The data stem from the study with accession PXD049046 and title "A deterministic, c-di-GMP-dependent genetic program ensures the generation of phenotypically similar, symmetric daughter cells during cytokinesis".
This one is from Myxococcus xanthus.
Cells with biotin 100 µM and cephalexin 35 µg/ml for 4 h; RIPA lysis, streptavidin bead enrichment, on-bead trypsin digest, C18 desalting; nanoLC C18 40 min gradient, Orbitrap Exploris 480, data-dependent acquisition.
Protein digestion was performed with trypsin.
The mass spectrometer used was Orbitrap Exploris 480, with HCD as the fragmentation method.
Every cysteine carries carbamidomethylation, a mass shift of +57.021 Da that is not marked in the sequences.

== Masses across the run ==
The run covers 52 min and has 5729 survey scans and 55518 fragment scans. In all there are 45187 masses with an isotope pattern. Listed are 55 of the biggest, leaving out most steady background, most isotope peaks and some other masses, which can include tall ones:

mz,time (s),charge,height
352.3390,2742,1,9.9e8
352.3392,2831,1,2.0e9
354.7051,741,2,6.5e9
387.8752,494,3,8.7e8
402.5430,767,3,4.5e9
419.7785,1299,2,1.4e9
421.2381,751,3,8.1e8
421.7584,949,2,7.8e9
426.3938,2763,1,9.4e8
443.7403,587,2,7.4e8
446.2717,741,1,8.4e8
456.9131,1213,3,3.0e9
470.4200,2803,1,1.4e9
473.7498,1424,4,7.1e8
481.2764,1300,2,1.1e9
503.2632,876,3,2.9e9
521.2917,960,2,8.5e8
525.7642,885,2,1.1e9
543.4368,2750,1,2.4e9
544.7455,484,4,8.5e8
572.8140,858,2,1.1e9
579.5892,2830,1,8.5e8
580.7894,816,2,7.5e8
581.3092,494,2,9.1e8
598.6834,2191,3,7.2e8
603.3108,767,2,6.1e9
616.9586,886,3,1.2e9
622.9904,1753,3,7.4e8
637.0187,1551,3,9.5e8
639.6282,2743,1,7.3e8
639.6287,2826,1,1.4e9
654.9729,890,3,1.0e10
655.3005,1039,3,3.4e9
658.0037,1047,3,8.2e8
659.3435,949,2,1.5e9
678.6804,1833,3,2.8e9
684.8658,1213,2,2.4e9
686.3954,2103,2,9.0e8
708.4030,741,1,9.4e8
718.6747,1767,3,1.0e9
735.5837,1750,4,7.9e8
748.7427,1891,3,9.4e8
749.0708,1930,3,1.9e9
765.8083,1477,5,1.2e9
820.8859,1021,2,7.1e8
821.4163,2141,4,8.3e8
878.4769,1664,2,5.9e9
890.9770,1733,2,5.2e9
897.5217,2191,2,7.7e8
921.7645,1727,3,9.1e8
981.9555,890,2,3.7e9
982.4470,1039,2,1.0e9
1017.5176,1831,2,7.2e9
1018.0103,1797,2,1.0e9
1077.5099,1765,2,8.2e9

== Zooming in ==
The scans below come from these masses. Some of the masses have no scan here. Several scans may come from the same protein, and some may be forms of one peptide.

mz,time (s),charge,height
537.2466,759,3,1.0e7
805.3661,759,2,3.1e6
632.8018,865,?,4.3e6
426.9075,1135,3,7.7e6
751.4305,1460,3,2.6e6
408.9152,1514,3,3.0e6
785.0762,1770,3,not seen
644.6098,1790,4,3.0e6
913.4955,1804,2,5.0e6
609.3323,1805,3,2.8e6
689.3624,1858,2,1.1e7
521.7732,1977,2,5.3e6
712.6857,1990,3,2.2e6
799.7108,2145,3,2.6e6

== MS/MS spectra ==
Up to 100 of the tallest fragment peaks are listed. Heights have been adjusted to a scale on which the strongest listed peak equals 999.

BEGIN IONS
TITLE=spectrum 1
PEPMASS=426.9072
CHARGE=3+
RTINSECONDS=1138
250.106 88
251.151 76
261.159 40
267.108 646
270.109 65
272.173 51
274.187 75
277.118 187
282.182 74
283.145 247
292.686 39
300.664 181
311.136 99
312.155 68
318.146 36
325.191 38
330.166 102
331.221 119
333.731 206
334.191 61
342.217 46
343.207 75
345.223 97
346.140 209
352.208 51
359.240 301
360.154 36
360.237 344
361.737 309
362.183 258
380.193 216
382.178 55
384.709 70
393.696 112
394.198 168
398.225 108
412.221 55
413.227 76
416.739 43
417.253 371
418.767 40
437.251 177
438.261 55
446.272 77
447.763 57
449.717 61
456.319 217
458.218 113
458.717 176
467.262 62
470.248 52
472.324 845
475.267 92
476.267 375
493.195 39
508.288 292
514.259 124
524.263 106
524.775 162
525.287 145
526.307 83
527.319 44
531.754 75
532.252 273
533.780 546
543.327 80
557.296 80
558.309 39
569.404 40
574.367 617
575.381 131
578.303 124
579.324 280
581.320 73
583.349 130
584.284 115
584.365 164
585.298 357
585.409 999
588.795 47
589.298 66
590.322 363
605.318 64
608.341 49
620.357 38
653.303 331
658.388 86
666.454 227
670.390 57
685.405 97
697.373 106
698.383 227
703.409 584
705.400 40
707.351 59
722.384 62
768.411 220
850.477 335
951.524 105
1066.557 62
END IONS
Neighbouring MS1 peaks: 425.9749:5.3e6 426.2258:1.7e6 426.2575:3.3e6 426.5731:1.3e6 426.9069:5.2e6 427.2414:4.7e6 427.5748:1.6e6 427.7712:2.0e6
Assignments: y3 +GRK 360.24, y5 +TI 574.37, y6 +E 703.41, y6²⁺ 352.21, y7 +F 850.48, y8 +T 951.52, y8²⁺ 476.27, y9 +D 1066.56, y9²⁺ 533.78, y10²⁺ +L 590.32, y3-NH3 343.21, y6-H2O 685.41, y7-H2O²⁺ 416.74, y8-H2O²⁺ 467.26, y9-H2O²⁺ 524.78, y10-H2O²⁺ 581.32, int(LDT-H2O) 312.16, int(LDT) 330.17, int(DTFE) 493.20
Plausible peptides:
* VLDTFETIGRK, probability 99%
Likely also present: EHILLAR (2+), giving b2 267.11, y3 359.24, b3 380.19, y4 472.32, y5 585.41

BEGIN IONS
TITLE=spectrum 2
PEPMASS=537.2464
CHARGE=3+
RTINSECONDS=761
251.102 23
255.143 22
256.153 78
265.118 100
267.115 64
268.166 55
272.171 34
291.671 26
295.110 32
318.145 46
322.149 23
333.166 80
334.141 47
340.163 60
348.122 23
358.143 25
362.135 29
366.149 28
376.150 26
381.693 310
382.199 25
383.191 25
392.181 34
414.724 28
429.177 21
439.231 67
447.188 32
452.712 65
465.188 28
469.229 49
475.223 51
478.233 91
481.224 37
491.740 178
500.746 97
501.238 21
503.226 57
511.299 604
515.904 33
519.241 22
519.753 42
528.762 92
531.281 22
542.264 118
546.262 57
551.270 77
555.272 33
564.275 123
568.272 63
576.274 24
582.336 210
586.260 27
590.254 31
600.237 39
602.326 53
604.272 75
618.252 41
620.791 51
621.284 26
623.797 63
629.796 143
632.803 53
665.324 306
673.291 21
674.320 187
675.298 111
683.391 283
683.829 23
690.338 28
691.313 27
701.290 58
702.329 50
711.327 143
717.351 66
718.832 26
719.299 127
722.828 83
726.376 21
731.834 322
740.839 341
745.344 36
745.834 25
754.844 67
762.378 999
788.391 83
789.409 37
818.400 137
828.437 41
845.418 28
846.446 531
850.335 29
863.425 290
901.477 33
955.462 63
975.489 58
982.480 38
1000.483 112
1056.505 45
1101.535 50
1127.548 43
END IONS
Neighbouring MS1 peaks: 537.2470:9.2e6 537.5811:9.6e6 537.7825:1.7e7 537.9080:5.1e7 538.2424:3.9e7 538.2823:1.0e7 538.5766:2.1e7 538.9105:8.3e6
Assignments: y5 602.33, y6 +D 717.35, y7 +T 818.40, y8 +H 955.46, y8²⁺ 478.23, y9 +T 1056.51, y9²⁺ 528.76, y10 +A 1127.55, y10²⁺ 564.28, y11²⁺ +M 629.80, y12²⁺ +Y 711.33, y13²⁺ +S 754.84, y8-H2O²⁺ 469.23, y9-H2O²⁺ 519.75, y10-H2O²⁺ 555.27, y11-H2O²⁺ 620.79, y11-NH3²⁺ 621.28, y12-H2O²⁺ 702.33, y13-H2O²⁺ 745.83, b3-H2O 334.14
Plausible peptides:
* TSYMATHTDAQLDR, probability 99%
Likely also present: MDTYTHTPPEYTR (3+), giving b3 348.12, y3 439.23, y4 568.27, y5 665.32, y6 762.38, b7 850.34, y7 863.43, y8 1000.48, y9 1101.54

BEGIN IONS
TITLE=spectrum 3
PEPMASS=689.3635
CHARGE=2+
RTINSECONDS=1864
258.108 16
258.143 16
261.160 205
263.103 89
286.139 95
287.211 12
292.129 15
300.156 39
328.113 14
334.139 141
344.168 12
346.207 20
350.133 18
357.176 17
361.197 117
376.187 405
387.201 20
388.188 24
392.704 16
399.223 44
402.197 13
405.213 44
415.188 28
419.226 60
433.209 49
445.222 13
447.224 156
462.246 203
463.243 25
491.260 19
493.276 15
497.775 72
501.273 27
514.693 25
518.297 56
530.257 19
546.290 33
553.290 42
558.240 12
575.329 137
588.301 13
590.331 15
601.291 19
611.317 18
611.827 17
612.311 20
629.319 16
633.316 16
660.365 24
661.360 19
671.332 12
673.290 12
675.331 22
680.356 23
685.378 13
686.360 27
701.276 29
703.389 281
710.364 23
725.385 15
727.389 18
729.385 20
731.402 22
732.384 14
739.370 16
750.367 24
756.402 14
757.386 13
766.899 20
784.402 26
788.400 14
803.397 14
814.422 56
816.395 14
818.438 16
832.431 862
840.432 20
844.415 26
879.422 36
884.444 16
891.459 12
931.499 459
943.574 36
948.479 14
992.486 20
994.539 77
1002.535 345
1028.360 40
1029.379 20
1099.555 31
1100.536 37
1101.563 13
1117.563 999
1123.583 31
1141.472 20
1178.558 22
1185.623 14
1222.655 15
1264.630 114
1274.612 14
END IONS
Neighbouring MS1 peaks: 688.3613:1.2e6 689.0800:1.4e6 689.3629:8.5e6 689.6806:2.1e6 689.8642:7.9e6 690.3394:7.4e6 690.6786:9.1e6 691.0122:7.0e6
Assignments: y2 +WR 361.20, y3 +T 462.25, y4 +L 575.33, y5 +Q 703.39, y6 +E 832.43, y7 +V 931.50, y8 +A 1002.54, y9 +D 1117.56, y10 +F 1264.63, b2 +LF 261.16, b3 +D 376.19, b4 +A 447.22, b5 +V 546.29, b6 +E 675.33, b7 +Q 803.40, y2-NH3 344.17, y3-NH3 445.22, y5-H2O 685.38, y5-NH3 686.36, y6-H2O 814.42, y9-H2O 1099.56, y9-NH3 1100.54, a4 419.23, a5 518.30, parent-H2O²⁺ 680.36, int(EQ) 258.11, int(FD) 263.10, int(DAV) 286.14, int(AVE) 300.16, int(FDA) 334.14, int(VEQ) 357.18, int(FDAV) 433.21
Plausible peptides:
* LFDAVEQLTWR, probability 99%
Likely also present: M[+15.9949]MGHDLPDDLYGAVVEPLGHVSAASR (4+), giving y5 491.26, b6 701.28, y7 727.39, y8 784.40, y10 994.54, y11 1123.58, b10 1141.47, y12 1222.66

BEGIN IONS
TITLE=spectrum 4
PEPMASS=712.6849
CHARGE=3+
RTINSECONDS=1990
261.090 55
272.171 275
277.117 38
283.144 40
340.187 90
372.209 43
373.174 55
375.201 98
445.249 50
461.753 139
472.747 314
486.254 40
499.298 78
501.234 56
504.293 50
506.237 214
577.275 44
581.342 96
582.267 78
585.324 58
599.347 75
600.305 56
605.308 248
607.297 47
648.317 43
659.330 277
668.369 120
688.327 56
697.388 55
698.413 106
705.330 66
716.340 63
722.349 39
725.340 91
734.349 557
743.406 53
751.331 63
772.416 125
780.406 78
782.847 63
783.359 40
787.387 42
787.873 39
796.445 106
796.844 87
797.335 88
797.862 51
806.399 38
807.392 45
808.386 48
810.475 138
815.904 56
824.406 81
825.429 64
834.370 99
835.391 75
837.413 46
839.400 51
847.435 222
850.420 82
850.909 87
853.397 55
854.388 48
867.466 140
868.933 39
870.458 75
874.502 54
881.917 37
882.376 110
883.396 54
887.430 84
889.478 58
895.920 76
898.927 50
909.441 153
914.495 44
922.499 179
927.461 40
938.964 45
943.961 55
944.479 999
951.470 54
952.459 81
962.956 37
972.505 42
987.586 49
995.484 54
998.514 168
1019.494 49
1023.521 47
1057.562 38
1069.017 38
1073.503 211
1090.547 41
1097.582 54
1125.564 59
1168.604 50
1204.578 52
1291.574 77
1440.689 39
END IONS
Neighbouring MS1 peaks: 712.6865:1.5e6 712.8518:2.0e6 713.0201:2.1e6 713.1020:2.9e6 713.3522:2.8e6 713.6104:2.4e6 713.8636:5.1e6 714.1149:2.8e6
Assignments: y2 +PR 272.17, y4 +NL 499.30, y5 +C 659.33, y6 +I 772.42, y7 +D 887.43, y8 +G 944.48, y9 +E 1073.50, y11 +SM 1291.57, y14²⁺ +GVF 797.86, b6 599.35, b7 +V 698.41, b9-H2O 914.50, int(VTDG) 373.17
Plausible peptides:
* IIVTDGVFSMEGDICNLPR, probability 99%
Likely also present: VVPHAFEEPKYFEGCLPIEVMAER (4+), giving y3 375.20, b5 504.29, y4 506.24, y5 605.31, y6 734.35, b7 780.41, y7 847.44, b8 909.44

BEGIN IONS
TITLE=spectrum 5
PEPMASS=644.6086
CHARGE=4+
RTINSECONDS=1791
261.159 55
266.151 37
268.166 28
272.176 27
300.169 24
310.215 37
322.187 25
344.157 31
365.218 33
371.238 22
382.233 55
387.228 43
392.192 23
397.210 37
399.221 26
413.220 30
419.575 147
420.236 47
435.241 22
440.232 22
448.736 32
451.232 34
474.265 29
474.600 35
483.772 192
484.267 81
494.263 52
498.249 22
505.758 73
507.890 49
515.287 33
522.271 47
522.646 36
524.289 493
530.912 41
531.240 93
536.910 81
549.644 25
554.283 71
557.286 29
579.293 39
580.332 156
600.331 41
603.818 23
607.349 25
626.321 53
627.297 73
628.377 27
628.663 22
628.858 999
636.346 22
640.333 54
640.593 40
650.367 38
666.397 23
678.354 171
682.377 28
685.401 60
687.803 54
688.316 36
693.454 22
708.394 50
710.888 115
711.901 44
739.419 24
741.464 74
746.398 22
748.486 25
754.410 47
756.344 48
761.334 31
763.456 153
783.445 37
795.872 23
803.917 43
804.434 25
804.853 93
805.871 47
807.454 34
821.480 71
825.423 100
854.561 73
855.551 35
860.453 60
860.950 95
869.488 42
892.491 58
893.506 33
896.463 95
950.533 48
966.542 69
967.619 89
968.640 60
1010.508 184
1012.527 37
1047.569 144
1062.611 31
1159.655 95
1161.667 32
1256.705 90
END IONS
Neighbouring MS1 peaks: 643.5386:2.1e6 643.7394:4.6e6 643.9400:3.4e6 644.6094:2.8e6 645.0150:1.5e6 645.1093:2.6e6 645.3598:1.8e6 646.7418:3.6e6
Assignments: y6 666.40, y7 +P 763.46, y7²⁺ 382.23, y8 +E 892.49, y10 +AV 1062.61, y11 +P 1159.66, y11²⁺ 580.33, y11³⁺ 387.23, y12 +P 1256.71, y12²⁺ 628.86, y12³⁺ 419.58, y13²⁺ +I 685.40, y15³⁺ +PV 522.65, b3 +ALH 322.19, b4 +E 451.23, b5 +A 522.27, b6 +G 579.29, b7 +V 678.35, b8 +F 825.42, b8²⁺ 413.22, b9 +A 896.46, b9²⁺ 448.74, b10 +N 1010.51, b10²⁺ 505.76, b11²⁺ +P 554.28, b12²⁺ +V 603.82, int(PPA) 266.15, int(PAV) 268.17, int(PVI) 310.22, int(PPAV) 365.22, int(PAVE) 397.21, int(PPAVE) 494.26
Plausible peptides:
* ALHEAGVFANPVIPPAVEPGHALIR, probability 99%

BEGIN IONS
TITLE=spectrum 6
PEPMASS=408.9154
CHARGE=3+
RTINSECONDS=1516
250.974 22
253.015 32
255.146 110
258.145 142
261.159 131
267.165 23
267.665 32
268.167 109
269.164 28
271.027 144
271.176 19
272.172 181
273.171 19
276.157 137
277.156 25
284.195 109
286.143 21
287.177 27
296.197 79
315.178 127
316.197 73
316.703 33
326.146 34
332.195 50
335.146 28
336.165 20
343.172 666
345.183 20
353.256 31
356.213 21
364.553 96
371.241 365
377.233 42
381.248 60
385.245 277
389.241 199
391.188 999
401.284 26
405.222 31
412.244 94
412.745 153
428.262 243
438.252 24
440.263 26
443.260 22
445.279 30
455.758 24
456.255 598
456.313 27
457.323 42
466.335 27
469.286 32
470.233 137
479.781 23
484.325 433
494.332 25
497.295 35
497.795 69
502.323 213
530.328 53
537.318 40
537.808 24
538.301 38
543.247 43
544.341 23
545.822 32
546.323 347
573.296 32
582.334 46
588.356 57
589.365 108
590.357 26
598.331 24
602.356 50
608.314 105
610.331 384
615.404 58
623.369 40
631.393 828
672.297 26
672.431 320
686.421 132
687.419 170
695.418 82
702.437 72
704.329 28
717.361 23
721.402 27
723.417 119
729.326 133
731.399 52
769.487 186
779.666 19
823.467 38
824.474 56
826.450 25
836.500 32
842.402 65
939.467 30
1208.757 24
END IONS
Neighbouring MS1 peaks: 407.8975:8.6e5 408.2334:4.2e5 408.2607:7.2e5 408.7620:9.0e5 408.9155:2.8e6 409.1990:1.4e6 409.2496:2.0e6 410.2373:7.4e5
Assignments: y2 +EK 276.16, y3 +L 389.24, y4 +L 502.32, y5 +L 615.40, y6 +G 672.43, y7 +P 769.49, y7²⁺ 385.25, b3 +RGE 343.17, b4 +L 456.26, b5²⁺ +P 277.16, b6 +G 610.33, b7 +L 723.42, b8 +L 836.50, y2-H2O 258.15, y9-NH3²⁺ 497.80, b3-NH3 326.15, b4-H2O 438.25, a3 315.18, a4 428.26, a6 582.33, a7 695.42, int(LPG) 268.17, int(GLL) 284.20, int(LPGL) 381.25, int(PGLLL) 494.33
Plausible peptides:
* RGELPGLLLEK, probability 99%

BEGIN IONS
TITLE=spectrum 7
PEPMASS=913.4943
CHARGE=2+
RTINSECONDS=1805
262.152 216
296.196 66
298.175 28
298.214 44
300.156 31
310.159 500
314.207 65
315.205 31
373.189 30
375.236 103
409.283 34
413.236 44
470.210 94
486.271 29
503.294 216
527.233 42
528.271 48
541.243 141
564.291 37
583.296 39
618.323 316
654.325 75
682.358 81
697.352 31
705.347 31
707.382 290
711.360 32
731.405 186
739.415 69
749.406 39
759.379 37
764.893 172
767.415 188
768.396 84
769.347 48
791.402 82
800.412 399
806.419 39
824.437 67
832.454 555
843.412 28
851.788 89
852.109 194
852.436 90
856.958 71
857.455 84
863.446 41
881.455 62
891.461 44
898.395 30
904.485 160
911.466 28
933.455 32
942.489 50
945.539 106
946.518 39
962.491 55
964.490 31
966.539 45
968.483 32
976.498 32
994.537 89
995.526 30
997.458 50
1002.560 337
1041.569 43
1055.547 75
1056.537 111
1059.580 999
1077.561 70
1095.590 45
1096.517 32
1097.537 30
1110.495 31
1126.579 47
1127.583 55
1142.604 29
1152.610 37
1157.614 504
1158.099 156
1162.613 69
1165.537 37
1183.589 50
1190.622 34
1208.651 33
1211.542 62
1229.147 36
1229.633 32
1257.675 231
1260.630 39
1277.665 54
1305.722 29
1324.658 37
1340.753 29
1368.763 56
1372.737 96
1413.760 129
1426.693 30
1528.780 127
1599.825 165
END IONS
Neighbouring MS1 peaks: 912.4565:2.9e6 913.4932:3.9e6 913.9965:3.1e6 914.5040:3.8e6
Assignments: y2 +SR 262.15, y3 +L 375.24, y4 +Q 503.29, y5 +D 618.32, y6 +L 731.41, y7 +T 832.45, y8 +I 945.54, y9 +G 1002.56, y10 +G 1059.58, y11 +K[+226.0776] 1413.76, y11²⁺ 707.38, y12 +D 1528.78, y12²⁺ 764.89, y13 +A 1599.83, y13²⁺ 800.41, y14²⁺ +L 856.96, b3 +LLA 298.21, b4 +D 413.24, b5 +K[+226.0776] 767.42, b6 +G 824.44, b7 +G 881.46, b8 +I 994.54, b9 +T 1095.59, y4-NH3 486.27, y10-H2O 1041.57, y13-H2O²⁺ 791.40, b5-H2O 749.41, b6-H2O 806.42, b7-H2O 863.45, a5 739.42, parent-H2O²⁺ 904.49, int(LAD) 300.16, int(DK[+226.0776]) 470.21, int(DK[+226.0776]G) 527.23, int(ADK[+226.0776]) 541.24, int(LADK[+226.0776]) 654.33, y14²⁺ M+1 857.46
Plausible peptides:
* LLADK[+226.0776]GGITLDQLSR, probability 90%

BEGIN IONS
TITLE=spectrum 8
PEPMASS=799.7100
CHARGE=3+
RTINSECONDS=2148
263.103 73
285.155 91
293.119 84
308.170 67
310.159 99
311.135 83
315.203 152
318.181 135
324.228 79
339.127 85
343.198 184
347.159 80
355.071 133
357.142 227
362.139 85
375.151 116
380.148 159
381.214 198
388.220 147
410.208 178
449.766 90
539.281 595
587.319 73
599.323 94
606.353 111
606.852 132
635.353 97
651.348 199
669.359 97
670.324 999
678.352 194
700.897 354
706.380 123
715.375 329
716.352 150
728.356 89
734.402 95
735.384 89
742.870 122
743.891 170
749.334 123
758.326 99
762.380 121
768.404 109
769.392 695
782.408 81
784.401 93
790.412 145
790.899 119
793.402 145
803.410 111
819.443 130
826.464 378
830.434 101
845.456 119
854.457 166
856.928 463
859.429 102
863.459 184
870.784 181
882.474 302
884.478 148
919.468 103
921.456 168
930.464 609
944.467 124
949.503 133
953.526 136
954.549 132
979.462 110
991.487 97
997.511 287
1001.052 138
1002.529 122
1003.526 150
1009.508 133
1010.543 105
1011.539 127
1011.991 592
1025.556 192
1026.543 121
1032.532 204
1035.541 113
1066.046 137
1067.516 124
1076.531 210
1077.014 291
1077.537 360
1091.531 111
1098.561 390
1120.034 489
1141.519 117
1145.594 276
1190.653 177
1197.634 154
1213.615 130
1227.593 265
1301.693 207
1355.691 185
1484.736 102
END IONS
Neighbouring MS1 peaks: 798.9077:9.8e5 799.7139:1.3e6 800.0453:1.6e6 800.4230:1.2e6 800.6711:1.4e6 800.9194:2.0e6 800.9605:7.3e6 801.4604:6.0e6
Assignments: y3 +FSK 381.21, y5 +GT 539.28, y6 +M 670.32, y7 +V 769.39, y8 +L 882.47, y9 +D 997.51, y10 +T 1098.56, y11 +E 1227.59, y12 +K 1355.69, y12²⁺ 678.35, y13 +E 1484.74, y13²⁺ 742.87, y15²⁺ +DL 856.93, y16²⁺ +F 930.46, y17²⁺ +Y 1011.99, y19²⁺ +SE 1120.03, b4 375.15, b13²⁺ 758.33, y14-H2O²⁺ 790.41, y14-NH3²⁺ 790.90, y16-H2O²⁺ 921.46, y18-H2O²⁺ 1067.52, b4-H2O 357.14, b13-H2O²⁺ 749.33, a4 347.16, int(FD) 263.10, int(SEY) 380.15
Plausible peptides:
* GTSEYFDLEKETDLVMGTFSK, probability 99%

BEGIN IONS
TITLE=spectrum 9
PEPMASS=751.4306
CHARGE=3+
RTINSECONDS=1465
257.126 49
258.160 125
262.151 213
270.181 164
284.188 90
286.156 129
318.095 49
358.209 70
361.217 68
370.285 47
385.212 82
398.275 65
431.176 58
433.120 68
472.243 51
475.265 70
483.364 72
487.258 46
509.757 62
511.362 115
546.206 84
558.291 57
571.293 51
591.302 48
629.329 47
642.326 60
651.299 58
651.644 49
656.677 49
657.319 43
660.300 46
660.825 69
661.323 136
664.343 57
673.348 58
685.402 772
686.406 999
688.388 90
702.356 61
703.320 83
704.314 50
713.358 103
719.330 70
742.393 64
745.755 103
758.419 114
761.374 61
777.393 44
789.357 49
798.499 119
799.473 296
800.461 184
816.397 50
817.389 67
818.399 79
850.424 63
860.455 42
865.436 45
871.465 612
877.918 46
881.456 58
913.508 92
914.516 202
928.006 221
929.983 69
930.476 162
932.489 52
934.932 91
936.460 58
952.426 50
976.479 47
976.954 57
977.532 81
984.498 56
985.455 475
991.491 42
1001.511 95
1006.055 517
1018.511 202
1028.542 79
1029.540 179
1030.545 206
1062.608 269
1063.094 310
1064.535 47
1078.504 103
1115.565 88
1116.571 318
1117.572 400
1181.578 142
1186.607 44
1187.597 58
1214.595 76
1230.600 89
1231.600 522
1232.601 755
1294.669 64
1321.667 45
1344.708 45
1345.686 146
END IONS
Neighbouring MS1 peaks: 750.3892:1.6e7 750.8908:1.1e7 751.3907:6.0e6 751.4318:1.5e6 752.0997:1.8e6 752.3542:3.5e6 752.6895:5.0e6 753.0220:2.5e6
Assignments: y13²⁺ 758.42, y15²⁺ +PE 871.47, y16²⁺ +I 928.01, y17²⁺ +V 977.53, y18²⁺ +G 1006.06, y19²⁺ +L 1062.61, b4 398.28, b5 +I 511.36, a4 370.29, a5 483.36, parent-NH3³⁺ 745.76
Plausible peptides:
* KLGVIPETRPSVYEPVQIAR, probability 70%

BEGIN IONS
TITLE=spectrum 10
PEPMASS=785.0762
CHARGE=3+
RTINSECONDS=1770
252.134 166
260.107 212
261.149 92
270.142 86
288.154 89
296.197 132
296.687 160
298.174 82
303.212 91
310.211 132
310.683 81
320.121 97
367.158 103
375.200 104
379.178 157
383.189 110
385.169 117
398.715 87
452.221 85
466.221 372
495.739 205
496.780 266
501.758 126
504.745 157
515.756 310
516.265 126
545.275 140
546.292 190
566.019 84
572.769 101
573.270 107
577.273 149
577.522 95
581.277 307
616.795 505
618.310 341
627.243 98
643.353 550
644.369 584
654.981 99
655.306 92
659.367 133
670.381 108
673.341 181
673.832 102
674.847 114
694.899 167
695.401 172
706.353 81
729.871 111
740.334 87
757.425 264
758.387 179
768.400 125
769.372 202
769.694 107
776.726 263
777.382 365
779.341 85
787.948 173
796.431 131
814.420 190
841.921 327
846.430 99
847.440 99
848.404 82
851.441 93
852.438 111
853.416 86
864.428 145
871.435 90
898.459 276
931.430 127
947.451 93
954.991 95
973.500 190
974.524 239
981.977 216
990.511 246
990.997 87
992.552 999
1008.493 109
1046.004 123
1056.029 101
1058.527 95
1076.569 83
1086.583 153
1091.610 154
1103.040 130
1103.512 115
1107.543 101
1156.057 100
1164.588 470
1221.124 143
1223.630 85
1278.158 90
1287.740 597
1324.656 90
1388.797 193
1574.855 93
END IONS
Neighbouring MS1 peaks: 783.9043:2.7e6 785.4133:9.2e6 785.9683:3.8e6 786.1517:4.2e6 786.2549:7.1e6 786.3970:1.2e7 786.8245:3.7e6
Assignments: y5 546.29, y6 +I 659.37, y7 +H 796.43, y7²⁺ 398.72, y9 +PV 992.55, y9²⁺ 496.78, y10 +V 1091.61, y12 +PV 1287.74, y12²⁺ 644.37, y13 +T 1388.80, y13²⁺ 694.90, y15²⁺ +SV 787.95, b3 +AMG 260.11, b8 779.34, b20²⁺ 990.51, y9-H2O 974.52, b21-NH3²⁺ 1046.00, int(SVT) 288.15, int(PVV) 296.20, int(VTP) 298.17, int(GFD) 320.12, y13²⁺ M+1 695.40
Plausible peptides:
* AMGFDTGVSVTPVVPVHIGDQVK, probability 90%

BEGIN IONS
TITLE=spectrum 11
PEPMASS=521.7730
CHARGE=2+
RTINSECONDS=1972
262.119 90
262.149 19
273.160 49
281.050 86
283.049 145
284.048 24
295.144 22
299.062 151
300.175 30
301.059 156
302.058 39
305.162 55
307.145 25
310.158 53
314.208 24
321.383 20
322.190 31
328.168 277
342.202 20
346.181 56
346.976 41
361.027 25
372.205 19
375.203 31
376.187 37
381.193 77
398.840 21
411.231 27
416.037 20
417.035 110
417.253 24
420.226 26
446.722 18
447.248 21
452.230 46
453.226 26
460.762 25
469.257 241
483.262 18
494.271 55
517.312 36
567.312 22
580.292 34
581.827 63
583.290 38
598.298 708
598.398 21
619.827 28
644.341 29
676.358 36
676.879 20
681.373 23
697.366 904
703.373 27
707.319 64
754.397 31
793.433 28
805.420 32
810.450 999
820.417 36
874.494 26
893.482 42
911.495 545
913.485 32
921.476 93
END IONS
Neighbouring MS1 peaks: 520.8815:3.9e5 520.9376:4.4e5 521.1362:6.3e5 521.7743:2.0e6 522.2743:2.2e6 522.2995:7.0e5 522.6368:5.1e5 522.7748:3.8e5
Assignments: y2 +FR 322.19, y3 +F 469.26, y4 +E 598.30, y5 +V 697.37, y6 +L 810.45, y7 +T 911.50, b3 +MTL 346.18, y2-NH3 305.16, y3-NH3 452.23, y4-H2O 580.29, y6-NH3 793.43, y7-H2O 893.48, y7-H2O²⁺ 447.25, b3-H2O 328.17, int(FF) 295.14, int(TLV) 314.21, int(LVE) 342.20, int(VEF) 376.19
Plausible peptides:
* MTLVEFFR, probability 99%

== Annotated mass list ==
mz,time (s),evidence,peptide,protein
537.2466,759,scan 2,TSYMATHTDAQLDR,"Aminotransferase, class II (Q1D5Z3)"
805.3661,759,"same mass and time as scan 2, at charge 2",TSYMATHTDAQLDR,"Aminotransferase, class II (Q1D5Z3)"
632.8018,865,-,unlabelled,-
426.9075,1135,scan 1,VLDTFETIGRK,"Aminotransferase, class II (Q1D5Z3)"
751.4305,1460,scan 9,KLGVIPETRPSVYEPVQIAR (uncertain),"Aminotransferase, class II (Q1D5Z3), if the peptide is right"
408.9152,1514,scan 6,RGELPGLLLEK,"Aminotransferase, class II (Q1D5Z3)"
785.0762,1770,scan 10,AMGFDTGVSVTPVVPVHIGDQVK,"Aminotransferase, class II (Q1D5Z3)"
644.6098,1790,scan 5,ALHEAGVFANPVIPPAVEPGHALIR,"Aminotransferase, class II (Q1D5Z3)"
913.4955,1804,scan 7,LLADK[+226.0776]GGITLDQLSR,"Aminotransferase, class II (Q1D5Z3)"
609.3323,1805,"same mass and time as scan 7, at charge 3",LLADK[+226.0776]GGITLDQLSR,"Aminotransferase, class II (Q1D5Z3)"
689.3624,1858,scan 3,LFDAVEQLTWR,"Aminotransferase, class II (Q1D5Z3)"
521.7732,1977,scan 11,MTLVEFFR,NADH-quinone oxidoreductase subunit L (A0AAE6FX03)
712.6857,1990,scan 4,IIVTDGVFSMEGDICNLPR,"Aminotransferase, class II (Q1D5Z3)"
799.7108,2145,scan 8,GTSEYFDLEKETDLVMGTFSK,"Aminotransferase, class II (Q1D5Z3)"

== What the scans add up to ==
- Scans 1, 2, 3, 4, 5, 6, 7, 8 and 10: 9 peptides of Aminotransferase, class II (MXAN_3748, Q1D5Z3). These scans cover residues 175-193, 222-242, 312-334, 341-390, 430-444, 454-464 and 487-497 of its 512 residues. Scan 9 may belong here too.